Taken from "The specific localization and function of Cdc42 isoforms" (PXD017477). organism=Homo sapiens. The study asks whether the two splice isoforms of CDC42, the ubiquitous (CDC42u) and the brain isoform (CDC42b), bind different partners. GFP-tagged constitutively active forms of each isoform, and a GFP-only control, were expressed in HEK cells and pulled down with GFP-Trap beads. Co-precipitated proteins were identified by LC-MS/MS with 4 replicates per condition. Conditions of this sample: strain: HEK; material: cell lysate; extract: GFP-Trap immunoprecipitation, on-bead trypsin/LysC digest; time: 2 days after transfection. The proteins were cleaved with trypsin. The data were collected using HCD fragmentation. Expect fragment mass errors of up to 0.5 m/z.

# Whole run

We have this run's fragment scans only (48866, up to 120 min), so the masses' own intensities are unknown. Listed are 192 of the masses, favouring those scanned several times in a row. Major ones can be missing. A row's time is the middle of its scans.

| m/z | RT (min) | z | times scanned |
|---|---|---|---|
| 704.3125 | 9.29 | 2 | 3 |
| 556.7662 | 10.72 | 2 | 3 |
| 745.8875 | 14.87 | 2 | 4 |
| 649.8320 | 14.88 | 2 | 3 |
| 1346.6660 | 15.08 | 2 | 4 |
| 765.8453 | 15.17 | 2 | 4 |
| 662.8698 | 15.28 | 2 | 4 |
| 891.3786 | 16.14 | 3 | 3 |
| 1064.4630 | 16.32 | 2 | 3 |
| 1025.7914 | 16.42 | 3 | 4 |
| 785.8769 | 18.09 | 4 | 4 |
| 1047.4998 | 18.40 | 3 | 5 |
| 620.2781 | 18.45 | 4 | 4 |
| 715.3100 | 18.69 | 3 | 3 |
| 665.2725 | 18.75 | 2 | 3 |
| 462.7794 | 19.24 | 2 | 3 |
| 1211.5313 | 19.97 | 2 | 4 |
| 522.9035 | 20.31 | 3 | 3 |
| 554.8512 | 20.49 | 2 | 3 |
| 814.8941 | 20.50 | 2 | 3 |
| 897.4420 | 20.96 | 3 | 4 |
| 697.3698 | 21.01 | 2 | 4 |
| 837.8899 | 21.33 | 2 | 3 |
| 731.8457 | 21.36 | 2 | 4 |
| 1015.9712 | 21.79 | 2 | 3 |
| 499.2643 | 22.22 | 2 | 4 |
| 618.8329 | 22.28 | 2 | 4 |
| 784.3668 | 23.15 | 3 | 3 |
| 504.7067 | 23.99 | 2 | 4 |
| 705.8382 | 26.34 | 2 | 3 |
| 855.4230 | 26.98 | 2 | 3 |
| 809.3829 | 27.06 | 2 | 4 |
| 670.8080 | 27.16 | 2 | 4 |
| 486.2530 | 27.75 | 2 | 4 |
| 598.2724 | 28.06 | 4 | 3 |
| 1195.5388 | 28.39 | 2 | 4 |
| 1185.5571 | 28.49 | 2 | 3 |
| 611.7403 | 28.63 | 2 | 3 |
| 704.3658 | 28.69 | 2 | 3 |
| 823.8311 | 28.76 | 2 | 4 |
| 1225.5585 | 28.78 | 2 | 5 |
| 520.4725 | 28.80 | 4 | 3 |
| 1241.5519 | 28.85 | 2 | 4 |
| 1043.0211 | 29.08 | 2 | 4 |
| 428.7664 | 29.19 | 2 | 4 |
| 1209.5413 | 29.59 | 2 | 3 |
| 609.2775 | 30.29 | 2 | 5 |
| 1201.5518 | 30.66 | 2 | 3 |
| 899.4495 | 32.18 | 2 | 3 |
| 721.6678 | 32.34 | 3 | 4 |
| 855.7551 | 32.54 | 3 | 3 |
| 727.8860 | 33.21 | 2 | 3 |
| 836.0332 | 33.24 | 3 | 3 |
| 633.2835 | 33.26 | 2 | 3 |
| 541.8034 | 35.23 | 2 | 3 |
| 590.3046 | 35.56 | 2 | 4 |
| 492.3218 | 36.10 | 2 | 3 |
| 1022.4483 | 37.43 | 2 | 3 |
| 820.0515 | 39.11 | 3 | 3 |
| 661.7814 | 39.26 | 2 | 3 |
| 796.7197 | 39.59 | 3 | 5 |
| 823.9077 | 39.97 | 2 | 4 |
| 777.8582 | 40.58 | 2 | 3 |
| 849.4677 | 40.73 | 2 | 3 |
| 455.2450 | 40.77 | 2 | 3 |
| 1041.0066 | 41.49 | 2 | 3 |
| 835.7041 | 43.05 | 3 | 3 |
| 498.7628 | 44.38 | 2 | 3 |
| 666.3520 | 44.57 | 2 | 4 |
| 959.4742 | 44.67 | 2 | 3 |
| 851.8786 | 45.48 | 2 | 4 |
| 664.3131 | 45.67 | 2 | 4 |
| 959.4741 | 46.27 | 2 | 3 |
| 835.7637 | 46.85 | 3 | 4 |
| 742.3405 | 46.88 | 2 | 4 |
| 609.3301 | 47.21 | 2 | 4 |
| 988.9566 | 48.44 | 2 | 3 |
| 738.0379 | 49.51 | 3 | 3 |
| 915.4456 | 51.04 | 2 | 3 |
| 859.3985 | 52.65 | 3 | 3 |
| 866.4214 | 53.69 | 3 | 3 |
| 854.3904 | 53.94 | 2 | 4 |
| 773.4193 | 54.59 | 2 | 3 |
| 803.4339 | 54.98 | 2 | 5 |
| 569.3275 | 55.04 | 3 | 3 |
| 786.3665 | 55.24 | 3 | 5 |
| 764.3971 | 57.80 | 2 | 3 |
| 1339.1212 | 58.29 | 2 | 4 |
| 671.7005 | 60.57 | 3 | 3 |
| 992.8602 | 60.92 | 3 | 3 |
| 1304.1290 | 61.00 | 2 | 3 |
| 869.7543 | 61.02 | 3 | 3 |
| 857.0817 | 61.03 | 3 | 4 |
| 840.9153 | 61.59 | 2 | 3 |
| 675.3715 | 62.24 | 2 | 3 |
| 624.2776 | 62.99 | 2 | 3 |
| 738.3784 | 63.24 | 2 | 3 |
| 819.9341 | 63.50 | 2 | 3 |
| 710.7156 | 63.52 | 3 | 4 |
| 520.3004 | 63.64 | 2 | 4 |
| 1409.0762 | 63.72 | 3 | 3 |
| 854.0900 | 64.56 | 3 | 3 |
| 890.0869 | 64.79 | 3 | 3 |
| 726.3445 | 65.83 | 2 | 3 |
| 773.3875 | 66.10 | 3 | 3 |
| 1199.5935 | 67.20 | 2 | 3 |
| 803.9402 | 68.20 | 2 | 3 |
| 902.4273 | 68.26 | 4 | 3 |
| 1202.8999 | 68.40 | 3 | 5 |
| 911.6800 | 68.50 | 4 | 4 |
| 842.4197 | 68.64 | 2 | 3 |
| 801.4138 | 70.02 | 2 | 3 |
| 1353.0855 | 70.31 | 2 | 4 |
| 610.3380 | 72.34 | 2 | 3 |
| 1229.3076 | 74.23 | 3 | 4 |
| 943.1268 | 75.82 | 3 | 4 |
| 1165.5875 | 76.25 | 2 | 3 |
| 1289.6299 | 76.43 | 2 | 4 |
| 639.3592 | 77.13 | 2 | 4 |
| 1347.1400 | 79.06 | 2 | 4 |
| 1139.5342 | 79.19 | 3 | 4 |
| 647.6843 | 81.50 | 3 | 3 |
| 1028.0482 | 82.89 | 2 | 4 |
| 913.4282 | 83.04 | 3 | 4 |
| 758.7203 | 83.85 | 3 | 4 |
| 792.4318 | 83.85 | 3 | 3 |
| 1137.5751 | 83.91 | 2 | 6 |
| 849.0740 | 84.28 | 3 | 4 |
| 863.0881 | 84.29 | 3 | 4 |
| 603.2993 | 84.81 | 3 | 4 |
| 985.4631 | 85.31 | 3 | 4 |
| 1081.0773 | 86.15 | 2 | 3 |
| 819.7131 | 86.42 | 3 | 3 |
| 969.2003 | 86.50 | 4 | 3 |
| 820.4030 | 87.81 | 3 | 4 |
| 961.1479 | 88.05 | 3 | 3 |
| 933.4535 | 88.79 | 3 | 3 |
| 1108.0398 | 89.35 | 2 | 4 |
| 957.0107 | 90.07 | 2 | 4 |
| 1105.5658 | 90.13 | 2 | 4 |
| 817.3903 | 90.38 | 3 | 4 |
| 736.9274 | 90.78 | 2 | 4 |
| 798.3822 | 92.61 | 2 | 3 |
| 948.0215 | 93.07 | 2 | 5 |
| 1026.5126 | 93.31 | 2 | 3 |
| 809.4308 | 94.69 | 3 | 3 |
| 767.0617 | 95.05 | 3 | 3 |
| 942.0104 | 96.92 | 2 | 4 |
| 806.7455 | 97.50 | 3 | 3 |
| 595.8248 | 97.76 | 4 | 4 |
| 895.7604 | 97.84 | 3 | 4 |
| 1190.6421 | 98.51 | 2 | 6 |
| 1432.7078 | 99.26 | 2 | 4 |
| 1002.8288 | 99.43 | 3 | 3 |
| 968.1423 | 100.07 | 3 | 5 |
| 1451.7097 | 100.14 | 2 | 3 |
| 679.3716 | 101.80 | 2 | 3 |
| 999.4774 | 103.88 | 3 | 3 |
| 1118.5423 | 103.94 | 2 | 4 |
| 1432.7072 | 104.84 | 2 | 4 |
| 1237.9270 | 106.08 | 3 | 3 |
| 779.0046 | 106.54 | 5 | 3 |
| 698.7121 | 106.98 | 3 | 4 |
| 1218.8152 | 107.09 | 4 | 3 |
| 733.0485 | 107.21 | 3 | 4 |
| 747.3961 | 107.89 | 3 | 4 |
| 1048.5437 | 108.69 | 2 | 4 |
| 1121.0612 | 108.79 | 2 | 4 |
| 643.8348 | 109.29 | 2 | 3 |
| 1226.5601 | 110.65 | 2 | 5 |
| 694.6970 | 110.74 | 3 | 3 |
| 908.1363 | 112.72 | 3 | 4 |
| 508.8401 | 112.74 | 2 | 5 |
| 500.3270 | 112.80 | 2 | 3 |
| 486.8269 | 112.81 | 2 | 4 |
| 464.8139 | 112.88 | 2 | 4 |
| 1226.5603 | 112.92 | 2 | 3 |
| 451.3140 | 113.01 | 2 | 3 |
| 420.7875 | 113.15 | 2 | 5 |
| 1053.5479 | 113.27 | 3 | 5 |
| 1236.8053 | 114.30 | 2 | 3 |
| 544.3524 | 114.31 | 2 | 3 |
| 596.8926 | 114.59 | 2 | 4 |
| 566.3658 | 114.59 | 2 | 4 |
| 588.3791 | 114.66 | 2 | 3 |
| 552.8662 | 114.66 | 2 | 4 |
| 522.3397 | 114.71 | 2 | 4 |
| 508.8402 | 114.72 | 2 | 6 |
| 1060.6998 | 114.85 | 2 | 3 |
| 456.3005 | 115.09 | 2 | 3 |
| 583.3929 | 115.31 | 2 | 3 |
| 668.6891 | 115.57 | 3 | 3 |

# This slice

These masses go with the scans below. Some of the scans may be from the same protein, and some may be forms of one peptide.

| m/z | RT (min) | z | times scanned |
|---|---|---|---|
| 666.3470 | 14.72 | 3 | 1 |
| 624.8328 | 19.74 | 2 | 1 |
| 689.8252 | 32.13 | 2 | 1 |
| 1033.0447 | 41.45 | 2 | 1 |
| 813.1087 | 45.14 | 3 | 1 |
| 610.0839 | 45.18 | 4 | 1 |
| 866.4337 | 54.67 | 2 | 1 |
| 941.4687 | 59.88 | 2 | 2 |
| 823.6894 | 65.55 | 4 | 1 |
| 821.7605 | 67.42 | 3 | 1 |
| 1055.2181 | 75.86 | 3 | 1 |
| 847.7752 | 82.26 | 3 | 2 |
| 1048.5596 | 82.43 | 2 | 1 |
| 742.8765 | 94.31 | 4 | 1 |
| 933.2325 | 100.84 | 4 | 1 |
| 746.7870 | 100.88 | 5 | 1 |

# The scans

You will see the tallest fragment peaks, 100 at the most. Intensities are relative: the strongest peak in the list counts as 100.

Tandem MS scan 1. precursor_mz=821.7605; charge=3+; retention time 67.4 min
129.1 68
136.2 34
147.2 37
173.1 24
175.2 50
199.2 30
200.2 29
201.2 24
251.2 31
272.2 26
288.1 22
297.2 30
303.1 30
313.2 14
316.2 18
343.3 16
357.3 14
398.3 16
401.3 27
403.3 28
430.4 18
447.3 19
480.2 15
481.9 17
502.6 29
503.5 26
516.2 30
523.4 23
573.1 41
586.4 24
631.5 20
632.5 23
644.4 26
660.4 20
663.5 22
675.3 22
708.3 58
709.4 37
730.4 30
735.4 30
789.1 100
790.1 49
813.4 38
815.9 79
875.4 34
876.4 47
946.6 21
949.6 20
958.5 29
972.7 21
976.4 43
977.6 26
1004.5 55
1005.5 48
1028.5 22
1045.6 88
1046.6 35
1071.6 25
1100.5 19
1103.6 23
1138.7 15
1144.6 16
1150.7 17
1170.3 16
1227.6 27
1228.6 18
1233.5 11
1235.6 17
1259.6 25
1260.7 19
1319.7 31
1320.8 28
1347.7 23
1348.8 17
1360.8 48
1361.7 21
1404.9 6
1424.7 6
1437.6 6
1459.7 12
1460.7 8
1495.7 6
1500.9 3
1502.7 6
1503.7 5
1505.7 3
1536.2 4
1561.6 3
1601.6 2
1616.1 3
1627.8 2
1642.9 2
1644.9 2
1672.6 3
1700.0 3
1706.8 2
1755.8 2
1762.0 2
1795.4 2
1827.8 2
Fragment matches: y1+ 175.2, y2+ 288.1, y3+ 401.3, b6++ 403.3, y4+ 516.2, y9++ 523.4, y10++ 573.1, y16+++ 586.4, y5+ 644.4, b11++ 660.4, b5+ 708.3, y13++ 730.4, p-H2O+++ 815.9, b15++ 875.4, b7+ 876.4, y8+ 958.5, b8+ 1004.5, y9-NH3+ 1028.5, y9+ 1045.6, y9+ 13C 1046.6, b9+ 1103.6, y10+ 1144.6, y11+ 1259.6, y11+ 13C 1260.7, b11+ 1319.7, b11+ 13C 1320.8, y12+ 1360.8, y12+ 13C 1361.7, y13+ 1459.7, y13+ 13C 1460.7, b13+ 1505.7
Putative peptide: ERFQFPAQVTDVSENAKDLIR
Certainty: 0.98

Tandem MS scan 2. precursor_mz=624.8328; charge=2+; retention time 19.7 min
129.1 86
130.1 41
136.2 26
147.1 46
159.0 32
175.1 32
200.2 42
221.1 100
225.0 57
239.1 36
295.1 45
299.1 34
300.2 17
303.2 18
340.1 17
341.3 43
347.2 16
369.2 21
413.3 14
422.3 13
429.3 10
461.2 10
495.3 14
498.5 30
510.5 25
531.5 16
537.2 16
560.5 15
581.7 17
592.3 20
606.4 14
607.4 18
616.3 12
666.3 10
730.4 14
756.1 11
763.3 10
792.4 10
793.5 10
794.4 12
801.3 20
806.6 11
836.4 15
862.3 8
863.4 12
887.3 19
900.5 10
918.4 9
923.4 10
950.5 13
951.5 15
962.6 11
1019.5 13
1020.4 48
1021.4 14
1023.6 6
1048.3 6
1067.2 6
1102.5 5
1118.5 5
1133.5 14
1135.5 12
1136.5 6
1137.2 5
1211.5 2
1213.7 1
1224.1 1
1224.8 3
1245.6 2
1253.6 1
Fragment matches: y1-H2O+ 129.1, y1+ 147.1, b3+ 299.1, b4+ 413.3, y3+ 422.3, y4+ 537.2, y5+ 666.3, y7+ 836.4, y8+ 950.5, b10+ 1102.5, y10-NH3+ 1118.5, y10+ 1135.5, y10+ 13C 1136.5
Putative peptide: LGQNGIEDFKK
Certainty: 0.90

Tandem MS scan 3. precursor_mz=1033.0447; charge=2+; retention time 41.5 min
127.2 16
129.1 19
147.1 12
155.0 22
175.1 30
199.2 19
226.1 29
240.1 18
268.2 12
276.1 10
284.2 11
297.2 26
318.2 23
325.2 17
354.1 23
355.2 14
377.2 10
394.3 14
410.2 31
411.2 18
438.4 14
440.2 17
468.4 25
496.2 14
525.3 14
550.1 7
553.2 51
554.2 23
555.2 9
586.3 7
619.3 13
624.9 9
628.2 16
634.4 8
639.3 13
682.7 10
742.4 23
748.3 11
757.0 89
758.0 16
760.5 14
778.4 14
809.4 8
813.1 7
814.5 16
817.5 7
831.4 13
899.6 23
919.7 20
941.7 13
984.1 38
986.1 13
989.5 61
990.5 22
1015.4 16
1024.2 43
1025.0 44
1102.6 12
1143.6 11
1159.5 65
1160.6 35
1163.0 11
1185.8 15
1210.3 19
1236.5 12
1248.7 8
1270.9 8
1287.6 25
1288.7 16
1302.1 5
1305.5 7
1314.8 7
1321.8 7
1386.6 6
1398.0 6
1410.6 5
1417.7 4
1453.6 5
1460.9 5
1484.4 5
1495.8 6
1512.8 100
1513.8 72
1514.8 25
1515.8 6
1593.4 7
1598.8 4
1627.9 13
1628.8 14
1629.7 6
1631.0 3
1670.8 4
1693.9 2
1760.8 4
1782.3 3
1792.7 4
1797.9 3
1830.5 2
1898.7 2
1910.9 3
Fragment matches: a2+ 127.2, b2+ 155.0, y1+ 175.1, a3+ 240.1, b3+ 268.2, a4+ 297.2, b4+ 325.2, y3-NH3+ 394.3, a5+ 410.2, y3+ 411.2, b5+ 438.4, y4+ 468.4, a6+ 525.3, b6+ 553.2, b6+ 13C 554.2, y6-H2O+ 742.4, y14++ 757.0, b8+ 778.4, y15++ 814.5, y7+ 831.4, y17++ 899.6, y9+ 989.5, y9+ 13C 990.5, p-H2O++ 1024.2, p-NH3++ 1025.0, y10+ 1102.6, y11+ 1159.5, y11+ 13C 1160.6, y12+ 1287.6, y14-NH3+ 1495.8, y14+ 1512.8, y14+ 13C 1513.8, y15+ 1627.9, y15+ 13C 1628.8, y17+ 1797.9, y18+ 1910.9
Putative peptide: GPLGIDPQKGIGTAYEGHVR
Certainty: 0.99

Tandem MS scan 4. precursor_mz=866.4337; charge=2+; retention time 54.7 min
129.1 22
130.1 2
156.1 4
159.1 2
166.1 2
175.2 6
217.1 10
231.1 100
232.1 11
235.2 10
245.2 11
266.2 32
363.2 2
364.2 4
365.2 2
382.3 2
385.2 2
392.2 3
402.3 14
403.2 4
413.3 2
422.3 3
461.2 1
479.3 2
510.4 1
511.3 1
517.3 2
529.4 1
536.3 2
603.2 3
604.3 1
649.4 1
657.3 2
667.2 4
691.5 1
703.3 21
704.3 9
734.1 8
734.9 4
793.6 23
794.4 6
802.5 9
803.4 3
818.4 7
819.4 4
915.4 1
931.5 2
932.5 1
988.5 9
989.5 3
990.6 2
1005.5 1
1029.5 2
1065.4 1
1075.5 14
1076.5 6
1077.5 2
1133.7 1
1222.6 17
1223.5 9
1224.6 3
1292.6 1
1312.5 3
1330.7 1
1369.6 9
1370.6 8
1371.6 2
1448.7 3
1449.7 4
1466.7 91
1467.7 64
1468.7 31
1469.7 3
Fragment matches: imm W 159.1, y1+ 175.2, b2+ 266.2, b3+ 363.2, y3+ 402.3, y3+ 13C 403.2, y4+ 517.3, b5+ 657.3, y5+ 703.3, y5+ 13C 704.3, y12++ 734.1, y13-H2O++ 793.6, y13++ 802.5, y6+ 818.4, y6+ 13C 819.4, y8+ 988.5, y8+ 13C 989.5, b9+ 1029.5, y9+ 1075.5, y9+ 13C 1076.5, y10+ 1222.6, y10+ 13C 1223.5, b11-H2O+ 1312.5, y11+ 1369.6, y11+ 13C 1370.6, y12-H2O+ 1448.7, y12-NH3+ 1449.7, y12+ 1466.7, y12+ 13C 1467.7
Putative peptide: KHPFFSGIDWDNIR
Certainty: 0.99

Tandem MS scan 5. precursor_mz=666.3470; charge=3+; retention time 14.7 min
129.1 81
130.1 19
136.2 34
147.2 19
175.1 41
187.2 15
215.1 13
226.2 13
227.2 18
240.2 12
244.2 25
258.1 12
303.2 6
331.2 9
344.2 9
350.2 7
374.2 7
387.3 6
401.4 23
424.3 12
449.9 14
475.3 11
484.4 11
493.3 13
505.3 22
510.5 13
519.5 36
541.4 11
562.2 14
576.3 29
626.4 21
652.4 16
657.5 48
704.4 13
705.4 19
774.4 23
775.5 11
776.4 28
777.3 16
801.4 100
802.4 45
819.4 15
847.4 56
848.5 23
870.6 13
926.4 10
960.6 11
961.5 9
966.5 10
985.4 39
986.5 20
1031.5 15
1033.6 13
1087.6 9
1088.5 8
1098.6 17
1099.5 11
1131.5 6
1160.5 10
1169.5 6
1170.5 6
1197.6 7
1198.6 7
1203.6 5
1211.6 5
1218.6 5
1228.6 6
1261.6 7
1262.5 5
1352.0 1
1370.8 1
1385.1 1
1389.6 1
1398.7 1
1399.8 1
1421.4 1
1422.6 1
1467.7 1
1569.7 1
Fragment matches: y1+ 175.1, b2-H2O+ 240.2, b2+ 258.1, y8++ 424.3, y4+ 505.3, b9-H2O++ 510.5, b9++ 519.5, y5+ 576.3, y6+ 705.4, y7+ 776.4, y7+ 13C 777.3, b7-H2O+ 819.4, y8+ 847.4, y8+ 13C 848.5, y16++ 870.6, y9+ 960.6, b8+ 966.5, y10+ 1031.5, y11+ 1160.5, b11-H2O+ 1203.6, y12+ 1261.6, y12+ 13C 1262.5, y13+ 1398.7, y13+ 13C 1399.8
Putative peptide: KELEVHTEALAAEASKDR
Certainty: 0.99

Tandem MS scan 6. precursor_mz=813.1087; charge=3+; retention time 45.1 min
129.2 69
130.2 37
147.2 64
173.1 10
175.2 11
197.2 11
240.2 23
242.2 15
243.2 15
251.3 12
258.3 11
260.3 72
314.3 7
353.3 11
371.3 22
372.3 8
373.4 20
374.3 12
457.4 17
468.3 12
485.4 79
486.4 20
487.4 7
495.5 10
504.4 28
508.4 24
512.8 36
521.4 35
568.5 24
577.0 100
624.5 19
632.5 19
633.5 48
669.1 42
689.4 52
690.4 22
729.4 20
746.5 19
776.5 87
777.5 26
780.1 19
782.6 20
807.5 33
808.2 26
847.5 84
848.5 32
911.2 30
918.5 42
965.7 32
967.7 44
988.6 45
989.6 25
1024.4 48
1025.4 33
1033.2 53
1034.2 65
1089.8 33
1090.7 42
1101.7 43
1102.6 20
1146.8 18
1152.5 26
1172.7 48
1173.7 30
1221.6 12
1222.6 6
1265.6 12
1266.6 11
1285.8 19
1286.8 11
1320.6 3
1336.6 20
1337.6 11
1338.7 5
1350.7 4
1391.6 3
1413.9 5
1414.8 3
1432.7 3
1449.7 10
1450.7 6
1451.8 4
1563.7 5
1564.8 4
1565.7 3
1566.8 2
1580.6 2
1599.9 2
Fragment matches: y1-H2O+ 129.2, y1+ 147.2, b2-H2O+ 240.2, y2-H2O+ 242.2, b2+ 258.3, y2+ 260.3, b3-H2O+ 353.3, b3+ 371.3, y3+ 373.4, y4+ 504.4, b4+ 508.4, b9++ 512.8, b10++ or y15+++ 577.0, b11-H2O++ 624.5, b11++ 633.5, b12++ 669.1, y6-NH3+ 729.4, y6+ 746.5, b14++ 782.6, b16++ 911.2, y17++ 965.7, b17++ 967.7, y8+ 988.6, y8+ 13C 989.6, b9+ 1024.4, b9+ 13C 1025.4, b18++ 1033.2, y18++ 1034.2, b19++ 1089.8, y19++ 1090.7, y9+ 1101.7, y9+ 13C 1102.6, b10+ 1152.5, y10+ 1172.7, y10+ 13C 1173.7, b11+ 1265.6, b11+ 13C 1266.6, y11+ 1285.8, y11+ 13C 1286.8, b12+ 1336.6, b12+ 13C 1337.6, y12+ 1413.9, y12+ 13C 1414.8, b13-NH3+ 1432.7, b13+ 1449.7, b13+ 13C 1450.7, b14+ 1563.7, b14+ 13C 1564.8
Putative peptide: KELHDSEGQQLALNKEIMILK
Certainty: 0.99

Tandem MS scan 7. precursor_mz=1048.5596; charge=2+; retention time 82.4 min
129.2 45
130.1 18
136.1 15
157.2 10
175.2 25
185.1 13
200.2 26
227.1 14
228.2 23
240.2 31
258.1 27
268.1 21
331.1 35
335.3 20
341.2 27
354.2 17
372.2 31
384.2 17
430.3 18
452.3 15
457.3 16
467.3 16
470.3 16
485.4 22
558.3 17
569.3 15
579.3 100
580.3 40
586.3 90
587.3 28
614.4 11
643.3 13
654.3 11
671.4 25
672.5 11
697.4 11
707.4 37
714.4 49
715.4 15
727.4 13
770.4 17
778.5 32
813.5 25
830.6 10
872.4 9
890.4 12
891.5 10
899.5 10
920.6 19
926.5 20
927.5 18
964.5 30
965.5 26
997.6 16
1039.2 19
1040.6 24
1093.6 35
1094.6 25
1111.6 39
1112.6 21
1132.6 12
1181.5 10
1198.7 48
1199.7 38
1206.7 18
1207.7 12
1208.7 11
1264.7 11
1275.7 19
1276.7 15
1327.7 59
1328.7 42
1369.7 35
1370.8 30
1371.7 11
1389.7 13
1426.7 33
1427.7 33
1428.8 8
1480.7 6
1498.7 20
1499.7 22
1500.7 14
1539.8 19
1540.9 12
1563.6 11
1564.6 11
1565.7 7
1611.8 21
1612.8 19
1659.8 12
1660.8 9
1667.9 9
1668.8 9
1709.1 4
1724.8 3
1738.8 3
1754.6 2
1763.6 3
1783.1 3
Fragment matches: y1-H2O+ 129.2, imm Y 136.1, b2-H2O+ 240.2, b2+ 258.1, y3+ 335.3, b3-H2O+ 354.2, b3+ 372.2, a4+ 457.3, b4-H2O+ 467.3, b4+ 485.4, y5+ 579.3, y5+ 13C 580.3, y6+ 707.4, b6+ 727.4, y7+ 778.5, b7-H2O+ 872.4, b7+ 890.4, y8+ 964.5, y9+ 1093.6, y9+ 13C 1094.6, b9+ 1132.6, y10+ 1206.7, y10+ 13C 1207.7, y11+ 1369.7, y11+ 13C 1370.8, b11+ 1389.7, y12-H2O+ 1480.7, y12+ 1498.7, b12-H2O+ 1499.7, b12-H2O+ 13C 1500.7, y13+ 1611.8, y13+ 13C 1612.8, y14+ 1724.8
Putative peptide: EKNILEYLEWAKPFTSK
Certainty: 0.99

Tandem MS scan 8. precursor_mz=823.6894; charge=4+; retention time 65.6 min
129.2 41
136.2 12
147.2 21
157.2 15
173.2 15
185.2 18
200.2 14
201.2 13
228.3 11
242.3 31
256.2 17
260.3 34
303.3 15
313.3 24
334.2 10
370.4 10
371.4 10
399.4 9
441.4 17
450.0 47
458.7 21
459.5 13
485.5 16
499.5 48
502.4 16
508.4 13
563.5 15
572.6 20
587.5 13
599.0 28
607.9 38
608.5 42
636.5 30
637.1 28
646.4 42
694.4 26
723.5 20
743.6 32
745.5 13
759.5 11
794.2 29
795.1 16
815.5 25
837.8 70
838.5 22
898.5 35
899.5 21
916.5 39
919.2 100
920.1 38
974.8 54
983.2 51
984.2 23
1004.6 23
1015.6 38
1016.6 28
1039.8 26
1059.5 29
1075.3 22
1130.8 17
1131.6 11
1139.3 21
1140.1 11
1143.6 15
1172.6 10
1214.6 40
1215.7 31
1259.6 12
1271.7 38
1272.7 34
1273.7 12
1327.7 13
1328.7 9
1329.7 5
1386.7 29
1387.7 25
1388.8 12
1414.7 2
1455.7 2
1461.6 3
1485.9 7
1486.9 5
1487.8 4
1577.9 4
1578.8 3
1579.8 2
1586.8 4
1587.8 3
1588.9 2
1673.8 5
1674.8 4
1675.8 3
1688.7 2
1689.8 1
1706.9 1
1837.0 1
Fragment matches: y1-H2O+ 129.2, imm Y 136.2, y1+ 147.2, b2+ 242.3, y2+ 260.3, b3+ 370.4, b8++ 458.7, b4+ or b9-H2O++ 499.5, y4+ 502.4, b9++ 508.4, b10++ 572.6, b11++ or y11++ 607.9, y12++ 636.5, y14++ 743.6, y6+ 745.5, y15++ 794.2, b7+ 815.5, y16++ 837.8, b8-H2O+ 898.5, b8-H2O+ 13C 899.5, b8+ 916.5, y17++ 919.2, y18++ 983.2, y9+ 1004.6, b9+ 1015.6, b9+ 13C 1016.6, y19++ or b19++ 1039.8, y20++ 1075.3, y21++ 1139.3, b10+ 1143.6, y11+ or b11+ 1214.6, y12+ 1271.7, y12+ 13C 1272.7, b12+ 1327.7, b12+ 13C 1328.7, y13+ 1386.7, y13+ 13C 1387.7, b13+ 1455.7, y27++ 1461.6, y14+ 1485.9, y14+ 13C 1486.9, y15+ 1586.8, y15+ 13C 1587.8, y16+ 1673.8, y16+ 13C 1674.8, y17+ 1837.0
Putative peptide: KLQESTQTVQALQYSTVDGPLTASKDLEIK
Certainty: 0.99

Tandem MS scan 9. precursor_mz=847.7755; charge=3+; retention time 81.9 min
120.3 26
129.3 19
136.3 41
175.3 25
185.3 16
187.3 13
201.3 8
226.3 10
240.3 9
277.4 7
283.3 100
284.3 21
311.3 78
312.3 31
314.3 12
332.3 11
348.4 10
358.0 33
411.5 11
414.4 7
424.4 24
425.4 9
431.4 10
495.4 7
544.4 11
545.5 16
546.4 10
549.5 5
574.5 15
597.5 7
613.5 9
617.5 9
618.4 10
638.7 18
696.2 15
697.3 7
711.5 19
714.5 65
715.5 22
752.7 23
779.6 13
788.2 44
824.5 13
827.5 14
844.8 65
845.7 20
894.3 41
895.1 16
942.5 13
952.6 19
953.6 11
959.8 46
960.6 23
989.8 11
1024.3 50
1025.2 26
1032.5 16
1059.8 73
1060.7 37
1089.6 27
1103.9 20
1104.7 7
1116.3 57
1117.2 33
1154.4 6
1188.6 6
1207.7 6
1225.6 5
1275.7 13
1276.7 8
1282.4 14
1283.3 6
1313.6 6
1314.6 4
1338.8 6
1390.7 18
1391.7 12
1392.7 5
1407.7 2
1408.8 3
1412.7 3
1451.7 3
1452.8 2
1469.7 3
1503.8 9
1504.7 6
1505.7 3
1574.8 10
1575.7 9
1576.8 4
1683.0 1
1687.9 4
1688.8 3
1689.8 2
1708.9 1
Fragment matches: imm Y 136.3, y1+ 175.3, a2+ 283.3, b2+ 311.3, y2+ 312.3, y3+ 411.5, b3+ 424.4, b3+ 13C 425.4, b4+ 495.4, y8++ 545.5, y4+ 574.5, y10++ 638.7, y11++ 696.2, y5+ 711.5, y12++ 752.7, y13++ 788.2, y6+ 824.5, y14++ 844.8, y15++ 894.3, y7+ 952.6, y7+ 13C 953.6, y16++ 959.8, y17++ 1024.3, y18++ 1059.8, y8+ 1089.6, y19++ 1116.3, y10+ 1275.7, y10+ 13C 1276.7, y11+ 1390.7, y11+ 13C 1391.7, y12+ 1503.8, y12+ 13C 1504.7
Putative peptide: FYLAEMVIAIDSVHQLHYVHR
Certainty: 0.99

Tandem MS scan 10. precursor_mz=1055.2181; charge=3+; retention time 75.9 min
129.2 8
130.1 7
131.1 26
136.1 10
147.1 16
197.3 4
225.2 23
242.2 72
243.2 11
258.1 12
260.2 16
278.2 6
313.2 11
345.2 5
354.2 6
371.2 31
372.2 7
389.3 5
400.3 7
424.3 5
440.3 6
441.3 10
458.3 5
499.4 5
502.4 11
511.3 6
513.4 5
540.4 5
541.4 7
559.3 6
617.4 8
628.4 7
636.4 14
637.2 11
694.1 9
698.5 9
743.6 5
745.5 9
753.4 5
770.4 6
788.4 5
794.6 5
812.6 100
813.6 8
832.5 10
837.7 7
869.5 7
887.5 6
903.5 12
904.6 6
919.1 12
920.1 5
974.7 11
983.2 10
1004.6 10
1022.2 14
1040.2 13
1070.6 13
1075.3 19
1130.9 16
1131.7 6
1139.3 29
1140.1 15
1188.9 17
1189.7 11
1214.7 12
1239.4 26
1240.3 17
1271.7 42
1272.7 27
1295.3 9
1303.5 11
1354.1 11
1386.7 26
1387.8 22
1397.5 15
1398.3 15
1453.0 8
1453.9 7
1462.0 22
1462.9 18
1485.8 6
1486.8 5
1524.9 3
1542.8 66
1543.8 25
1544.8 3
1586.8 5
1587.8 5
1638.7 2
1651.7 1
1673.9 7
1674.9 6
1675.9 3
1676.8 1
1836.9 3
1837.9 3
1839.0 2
Compared with scan 8, this peptide measures about 128.10 Da lighter. Recurring here: scan 8's y16+, y16++, y17+, y17++, y18++, y20++, y21++ and y27++. Shifted by that mass: scan 8's b3+ to 242.2 (b2+ here), b8+ to 788.4 (b7+ here), b9+ to 887.5 (b8+ here).
Fragment matches: y1-H2O+ 129.2, imm Y 136.1, y1+ 147.1, b2-NH3+ 225.2, b2+ 242.2, y2+ 260.2, b3-NH3+ 354.2, b3+ 371.2, y3+ 389.3, b4-H2O+ 440.3, b4-NH3+ 441.3, b4+ 458.3, y4+ 502.4, b5+ 559.3, y5+ 617.4, y12++ 636.4, y13++ 694.1, y14++ 743.6, y6+ 745.5, b7-H2O+ 770.4, b7+ 788.4, y7+ 832.5, y16++ 837.7, b8+ 887.5, y8+ 903.5, y8+ 13C 904.6, y17++ 919.1, y18++ 983.2, y9+ 1004.6, y20++ 1075.3, y21++ 1139.3, y22++ 1188.9, y11+ 1214.7, y23++ 1239.4, y12+ 1271.7, y12+ 13C 1272.7, y24++ 1303.5, y25++ 1354.1, y13+ 1386.7, y13+ 13C 1387.8, y26++ 1397.5, y27++ 1462.0, y14+ 1485.8, y14+ 13C 1486.8, y15+ 1586.8, y15+ 13C 1587.8, y16+ 1673.9, y16+ 13C 1674.9, y17+ 1836.9, y17+ 13C 1837.9
Putative peptide: LQESTQTVQALQYSTVDGPLTASKDLEIK
Certainty: 0.99

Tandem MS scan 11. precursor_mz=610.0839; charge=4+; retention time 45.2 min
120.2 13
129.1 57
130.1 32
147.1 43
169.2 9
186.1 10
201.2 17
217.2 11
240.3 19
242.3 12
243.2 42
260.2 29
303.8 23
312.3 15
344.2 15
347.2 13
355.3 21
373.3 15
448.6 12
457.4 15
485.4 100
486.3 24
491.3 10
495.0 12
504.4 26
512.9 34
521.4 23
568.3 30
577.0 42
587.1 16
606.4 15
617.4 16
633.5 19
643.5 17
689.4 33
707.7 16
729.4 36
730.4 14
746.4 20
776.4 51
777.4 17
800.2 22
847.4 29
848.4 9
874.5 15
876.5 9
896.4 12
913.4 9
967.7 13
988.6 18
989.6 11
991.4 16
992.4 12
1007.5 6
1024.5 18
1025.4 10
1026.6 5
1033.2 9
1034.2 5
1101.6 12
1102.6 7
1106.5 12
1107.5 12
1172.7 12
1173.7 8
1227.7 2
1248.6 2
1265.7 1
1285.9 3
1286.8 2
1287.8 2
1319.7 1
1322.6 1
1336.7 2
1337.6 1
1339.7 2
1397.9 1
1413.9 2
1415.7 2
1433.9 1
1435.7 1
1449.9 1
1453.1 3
Same neutral mass as scan 6, in a different charge state and at about the same time. Shared peaks include that scan's y3+, y4+, y6+, y8+, y9+, y10+, y11+ and y12+.
Fragment matches: y1-H2O+ 129.1, y1+ 147.1, b3++ 186.1, y2-H2O+ 242.3, y2-NH3+ 243.2, y2+ 260.2, b5++ 312.3, y3-H2O+ 355.3, y3+ 373.3, b8++ 448.6, b4-NH3+ 491.3, y8++ 495.0, y4+ 504.4, b9++ 512.9, b10++ 577.0, y10++ 587.1, y5+ 617.4, b11++ 633.5, y11++ 643.5, b18+++ 689.4, y12++ 707.7, y6-NH3+ 729.4, y6-NH3+ 13C 730.4, y6+ 746.4, y14++ 800.2, y7+ 874.5, b8+ 896.4, b17++ 967.7, y8+ 988.6, y8+ 13C 989.6, b9-NH3+ 1007.5, b9+ 1024.5, b9+ 13C 1025.4, b18++ 1033.2, y9+ 1101.6, y9+ 13C 1102.6, y10+ 1172.7, y10+ 13C 1173.7, y11+ 1285.9, y11+ 13C 1286.8, b12+ 1336.7, b12+ 13C 1337.6, y12+ 1413.9
Putative peptide: KELHDSEGQQLALNKEIMILK
Certainty: 0.99

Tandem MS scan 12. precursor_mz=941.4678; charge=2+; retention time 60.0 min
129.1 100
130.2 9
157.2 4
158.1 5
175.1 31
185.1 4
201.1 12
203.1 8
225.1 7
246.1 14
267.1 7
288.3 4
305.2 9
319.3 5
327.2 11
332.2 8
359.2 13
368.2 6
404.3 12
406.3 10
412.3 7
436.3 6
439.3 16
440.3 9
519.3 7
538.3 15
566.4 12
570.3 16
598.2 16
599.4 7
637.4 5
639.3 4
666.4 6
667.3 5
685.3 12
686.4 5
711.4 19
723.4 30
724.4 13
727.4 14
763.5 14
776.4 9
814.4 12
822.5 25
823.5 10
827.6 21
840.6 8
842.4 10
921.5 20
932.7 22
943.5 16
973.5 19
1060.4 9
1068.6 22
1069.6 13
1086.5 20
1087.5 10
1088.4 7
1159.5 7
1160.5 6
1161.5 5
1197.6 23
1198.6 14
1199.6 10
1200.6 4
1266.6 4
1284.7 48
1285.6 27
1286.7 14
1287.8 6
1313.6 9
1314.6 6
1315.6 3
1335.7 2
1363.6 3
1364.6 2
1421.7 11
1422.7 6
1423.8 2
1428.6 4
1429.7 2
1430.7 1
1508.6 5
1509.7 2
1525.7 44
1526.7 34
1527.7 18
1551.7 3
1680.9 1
Fragment matches: y1-H2O+ 157.2, y1-NH3+ 158.1, y1+ 175.1, a2+ 201.1, y2+ 288.3, b4-H2O+ 436.3, b6-NH3+ 666.4, y6+ 727.4, y13++ 763.5, y14++ 827.6, y7+ 842.4, p-H2O++ 932.7, y8+ 973.5, y9-H2O+ 1068.6, y9-H2O+ 13C 1069.6, y9+ 1086.5, y9+ 13C 1087.5, y10+ 1199.6, y10+ 13C 1200.6, y11+ 1313.6, y11+ 13C 1314.6, y12+ 1428.6, y13+ 1525.7, y13+ 13C 1526.7
Putative peptide: DIKPDNILMDMNGHIR
Certainty: 0.99

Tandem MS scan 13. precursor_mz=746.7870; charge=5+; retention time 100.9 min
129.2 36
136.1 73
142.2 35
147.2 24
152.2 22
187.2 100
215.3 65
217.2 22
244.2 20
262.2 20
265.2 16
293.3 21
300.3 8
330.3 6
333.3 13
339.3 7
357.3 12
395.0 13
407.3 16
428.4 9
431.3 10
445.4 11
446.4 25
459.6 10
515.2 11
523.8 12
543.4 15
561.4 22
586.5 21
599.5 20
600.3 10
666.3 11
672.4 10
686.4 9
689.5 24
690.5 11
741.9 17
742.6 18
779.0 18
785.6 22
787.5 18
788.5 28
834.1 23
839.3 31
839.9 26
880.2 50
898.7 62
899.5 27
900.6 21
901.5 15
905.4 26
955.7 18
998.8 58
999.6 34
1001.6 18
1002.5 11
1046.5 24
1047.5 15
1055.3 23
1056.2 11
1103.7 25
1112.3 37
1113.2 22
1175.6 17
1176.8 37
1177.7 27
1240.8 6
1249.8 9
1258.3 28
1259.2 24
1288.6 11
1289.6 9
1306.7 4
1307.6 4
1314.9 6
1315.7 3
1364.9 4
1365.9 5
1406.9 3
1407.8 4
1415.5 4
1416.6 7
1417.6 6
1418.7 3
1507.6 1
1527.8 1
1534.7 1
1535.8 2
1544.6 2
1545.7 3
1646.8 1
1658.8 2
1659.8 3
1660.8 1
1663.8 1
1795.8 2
Fragment matches: y1-H2O+ 129.2, imm Y 136.1, y1+ 147.2, a2+ 187.2, b2+ 215.3, y2-H2O+ 244.2, y2+ 262.2, b6++ 330.3, y3+ 333.3, y7++ 395.0, y4-H2O+ 428.4, b4+ 431.3, y4+ 446.4, y8++ 459.6, y9++ 523.8, y5+ 561.4, y17+++ 666.3, y6-NH3+ 672.4, y6+ 689.5, y6+ 13C 690.5, y19+++ 741.9, b7+ 787.5, y7+ 788.5, y21+++ 839.3, y15++ 898.7, y17++ 998.8, b9+ 1001.6, b9+ 13C 1002.5, y9+ 1046.5, y9+ 13C 1047.5, y18++ 1055.3, y19++ 1112.3, y10+ 1175.6, y20++ 1176.8, y21++ 1258.3, y11+ 1288.6, y11+ 13C 1289.6, y22++ 1314.9, y24-H2O++ 1406.9, y14+ 1658.8, y14+ 13C 1659.8
Putative peptide: LTSELDKLTTLYENLSIHNQQLEEEVKDLADK
Certainty: 0.99

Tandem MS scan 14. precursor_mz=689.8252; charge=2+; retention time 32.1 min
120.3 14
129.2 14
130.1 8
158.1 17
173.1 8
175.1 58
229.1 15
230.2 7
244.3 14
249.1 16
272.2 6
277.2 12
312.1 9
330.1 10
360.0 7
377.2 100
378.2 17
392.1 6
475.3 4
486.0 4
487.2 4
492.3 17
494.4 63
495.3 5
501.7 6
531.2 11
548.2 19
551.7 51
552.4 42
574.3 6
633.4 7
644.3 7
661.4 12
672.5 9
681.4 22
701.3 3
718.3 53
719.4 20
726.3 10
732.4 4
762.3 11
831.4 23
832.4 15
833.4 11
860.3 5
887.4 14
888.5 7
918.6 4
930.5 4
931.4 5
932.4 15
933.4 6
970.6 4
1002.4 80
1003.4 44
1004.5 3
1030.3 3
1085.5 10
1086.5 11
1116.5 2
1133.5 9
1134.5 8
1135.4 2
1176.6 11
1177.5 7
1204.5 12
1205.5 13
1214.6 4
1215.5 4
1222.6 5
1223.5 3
Fragment matches: y1-NH3+ 158.1, y1+ 175.1, y2-NH3+ 229.1, a2+ 249.1, b2+ 277.2, y3+ 377.2, y3+ 13C 378.2, b3+ 392.1, y4-NH3+ 475.3, y4+ 492.3, y8++ 494.4, b8++ 501.7, b4-NH3+ 531.2, b4+ 548.2, y9++ 551.7, a5+ 633.4, b5-NH3+ 644.3, b5+ 661.4, y6-NH3+ 701.3, y6+ 718.3, y6+ 13C 719.4, y7+ 831.4, y7+ 13C 832.4, b7+ 887.4, b7+ 13C 888.5, y8-NH3+ 970.6, b8+ 1002.4, b8+ 13C 1003.4, y9-NH3+ 1085.5, b9-NH3+ 1116.5, b9+ 1133.5, b9+ 13C 1134.5, a10+ 1176.6, b10+ 1204.5, y10-NH3+ 1214.6, y10-NH3+ 13C 1215.5
Putative peptide: FEDRLPEDMAR
Certainty: 0.99

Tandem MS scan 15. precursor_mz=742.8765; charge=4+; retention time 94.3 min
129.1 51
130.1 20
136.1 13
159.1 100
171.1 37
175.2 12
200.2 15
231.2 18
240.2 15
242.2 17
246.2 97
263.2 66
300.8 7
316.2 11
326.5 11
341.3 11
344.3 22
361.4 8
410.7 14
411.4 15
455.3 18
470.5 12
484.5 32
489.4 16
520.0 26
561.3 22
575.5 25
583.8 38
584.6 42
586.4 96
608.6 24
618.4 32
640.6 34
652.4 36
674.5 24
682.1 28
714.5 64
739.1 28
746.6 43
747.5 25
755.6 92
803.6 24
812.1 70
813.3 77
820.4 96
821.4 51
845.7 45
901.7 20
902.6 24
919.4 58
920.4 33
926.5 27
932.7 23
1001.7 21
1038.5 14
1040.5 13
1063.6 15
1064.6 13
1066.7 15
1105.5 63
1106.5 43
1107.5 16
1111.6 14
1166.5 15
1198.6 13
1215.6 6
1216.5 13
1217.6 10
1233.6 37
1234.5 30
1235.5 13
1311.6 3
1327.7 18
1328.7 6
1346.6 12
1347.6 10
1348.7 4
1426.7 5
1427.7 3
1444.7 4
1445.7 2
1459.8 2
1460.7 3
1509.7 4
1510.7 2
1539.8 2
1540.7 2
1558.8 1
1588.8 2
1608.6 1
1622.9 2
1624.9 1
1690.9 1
Fragment matches: imm W 159.1, y1+ 175.2, b2-H2O+ 240.2, y2+ 246.2, y5-H2O++ 300.8, b8++ 484.5, y4+ 489.4, b9++ 520.0, b10++ 583.8, y5+ 618.4, b11++ 640.6, b6+ 652.4, b12-H2O++ 682.1, b13++ 755.6, b14++ 812.1, y7+ 820.4, y7+ 13C 821.4, y14++ 845.7, y8+ 919.4, y8+ 13C 920.4, b16++ 932.7, y17++ 1001.7, b9+ 1038.5, y9+ 1105.5, y9+ 13C 1106.5, b10+ 1166.5, y10-H2O+ 1215.6, y10-NH3+ 1216.5, y10-NH3+ 13C 1217.6, y10+ 1233.6, y10+ 13C 1234.5, y11+ 1346.6, y11+ 13C 1347.6, y12+ 1459.8, y12+ 13C 1460.7, b13+ 1509.7, b13+ 13C 1510.7, y13+ 1588.8, b14+ 1622.9
Putative peptide: KESVAHWEAQITEIIQWVSDEKDAR
Certainty: 0.99

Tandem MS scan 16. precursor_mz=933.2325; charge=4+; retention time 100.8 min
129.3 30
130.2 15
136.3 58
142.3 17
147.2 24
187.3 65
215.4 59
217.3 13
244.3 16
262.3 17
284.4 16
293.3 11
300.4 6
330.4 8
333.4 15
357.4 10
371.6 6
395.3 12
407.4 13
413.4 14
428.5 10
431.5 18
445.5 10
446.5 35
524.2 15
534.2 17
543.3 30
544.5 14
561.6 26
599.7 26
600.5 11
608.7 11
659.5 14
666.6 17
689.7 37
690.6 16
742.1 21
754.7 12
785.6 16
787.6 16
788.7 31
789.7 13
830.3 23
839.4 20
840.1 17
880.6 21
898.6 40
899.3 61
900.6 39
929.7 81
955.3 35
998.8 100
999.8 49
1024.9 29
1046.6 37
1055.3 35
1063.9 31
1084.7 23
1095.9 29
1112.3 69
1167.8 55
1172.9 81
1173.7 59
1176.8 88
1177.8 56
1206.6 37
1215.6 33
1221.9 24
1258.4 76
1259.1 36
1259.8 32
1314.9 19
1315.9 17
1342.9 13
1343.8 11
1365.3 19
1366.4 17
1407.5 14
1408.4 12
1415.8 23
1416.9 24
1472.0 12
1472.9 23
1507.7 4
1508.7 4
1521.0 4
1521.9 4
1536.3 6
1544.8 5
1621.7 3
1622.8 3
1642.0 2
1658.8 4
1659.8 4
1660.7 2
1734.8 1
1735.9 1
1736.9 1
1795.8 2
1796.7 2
Same neutral mass as scan 13, in a different charge state and at about the same time. Recurring here: that scan's y17++, y18++, y19++, y19+++, y20++, y21++, y21+++ and y22++.
Fragment matches: y1-H2O+ 129.3, imm Y 136.3, y1+ 147.2, a2+ 187.3, b2+ 215.4, y2-H2O+ 244.3, y2+ 262.3, b3-H2O+ 284.4, b6++ 330.4, y3+ 333.4, b4-H2O+ 413.4, b4+ 431.5, y4+ 446.5, y9++ 524.2, y5+ 561.6, b11++ 608.7, b6+ 659.5, y6+ 689.7, y6+ 13C 690.6, y19+++ 742.1, b13++ 754.7, b7+ 787.6, y7+ 788.7, y7+ 13C 789.7, y14++ 830.3, y21+++ 839.4, y15++ 898.6, y16++ 955.3, y17++ 998.8, y26+++ 1024.9, y9+ 1046.6, y18++ 1055.3, b10-H2O+ or b19-H2O++ 1084.7, b28+++ 1095.9, y19++ 1112.3, y30+++ 1172.9, y20++ 1176.8, y31+++ 1206.6, b11+ 1215.6, b21++ 1221.9, y21++ 1258.4, y22++ 1314.9, b23++ 1342.9, y23++ 1365.3, y24++ 1415.8, y12+ 1416.9, b25++ 1472.0, b13+ 1507.7, b13+ 13C 1508.7, y26++ 1536.3, y13+ 1544.8, y14+ 1658.8, y14+ 13C 1659.8, y15+ 1795.8, y15+ 13C 1796.7
Putative peptide: LTSELDKLTTLYENLSIHNQQLEEEVKDLADK
Certainty: 0.99

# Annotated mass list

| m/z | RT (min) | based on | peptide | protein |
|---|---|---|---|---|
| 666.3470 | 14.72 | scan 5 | KELEVHTEALAAEASKDR | CDC42BPA |
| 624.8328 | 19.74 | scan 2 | LGQNGIEDFKK | CDC42BPA (or a close relative) |
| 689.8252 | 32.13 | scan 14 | FEDRLPEDMAR | CDC42BPA |
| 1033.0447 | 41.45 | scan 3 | GPLGIDPQKGIGTAYEGHVR | CDC42BPA |
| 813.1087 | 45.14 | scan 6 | KELHDSEGQQLALNKEIMILK | CDC42BPA |
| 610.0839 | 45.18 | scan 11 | KELHDSEGQQLALNKEIMILK | CDC42BPA |
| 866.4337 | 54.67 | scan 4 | KHPFFSGIDWDNIR | CDC42BPA |
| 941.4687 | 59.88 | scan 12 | DIKPDNILMDMNGHIR | CDC42BPA |
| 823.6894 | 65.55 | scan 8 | KLQESTQTVQALQYSTVDGPLTASKDLEIK | CDC42BPA |
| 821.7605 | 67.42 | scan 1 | ERFQFPAQVTDVSENAKDLIR | CDC42BPA |
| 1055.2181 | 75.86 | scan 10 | LQESTQTVQALQYSTVDGPLTASKDLEIK | CDC42BPA |
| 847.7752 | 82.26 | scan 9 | FYLAEMVIAIDSVHQLHYVHR | CDC42BPA |
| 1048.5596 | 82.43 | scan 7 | EKNILEYLEWAKPFTSK | CDC42BPA |
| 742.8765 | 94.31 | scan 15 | KESVAHWEAQITEIIQWVSDEKDAR | CDC42BPA |
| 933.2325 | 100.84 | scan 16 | LTSELDKLTTLYENLSIHNQQLEEEVKDLADK | CDC42BPA |
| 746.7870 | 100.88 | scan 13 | LTSELDKLTTLYENLSIHNQQLEEEVKDLADK | CDC42BPA |

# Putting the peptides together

- Scans 1, 2, 3, 4, 5, 6, 7, 8, 9, 10, 11, 12, 13, 14, 15 and 16: 14 peptides of Serine/threonine-protein kinase MRCK alpha (CDC42BPA, Q5VT25). These scans cover residues 50-66, 169-216, 299-319, 329-352, 461-490, 629-646, 720-740, 779-835 and 1071-1090 of its 1732 residues. 1 of the peptides could also come from a close relative.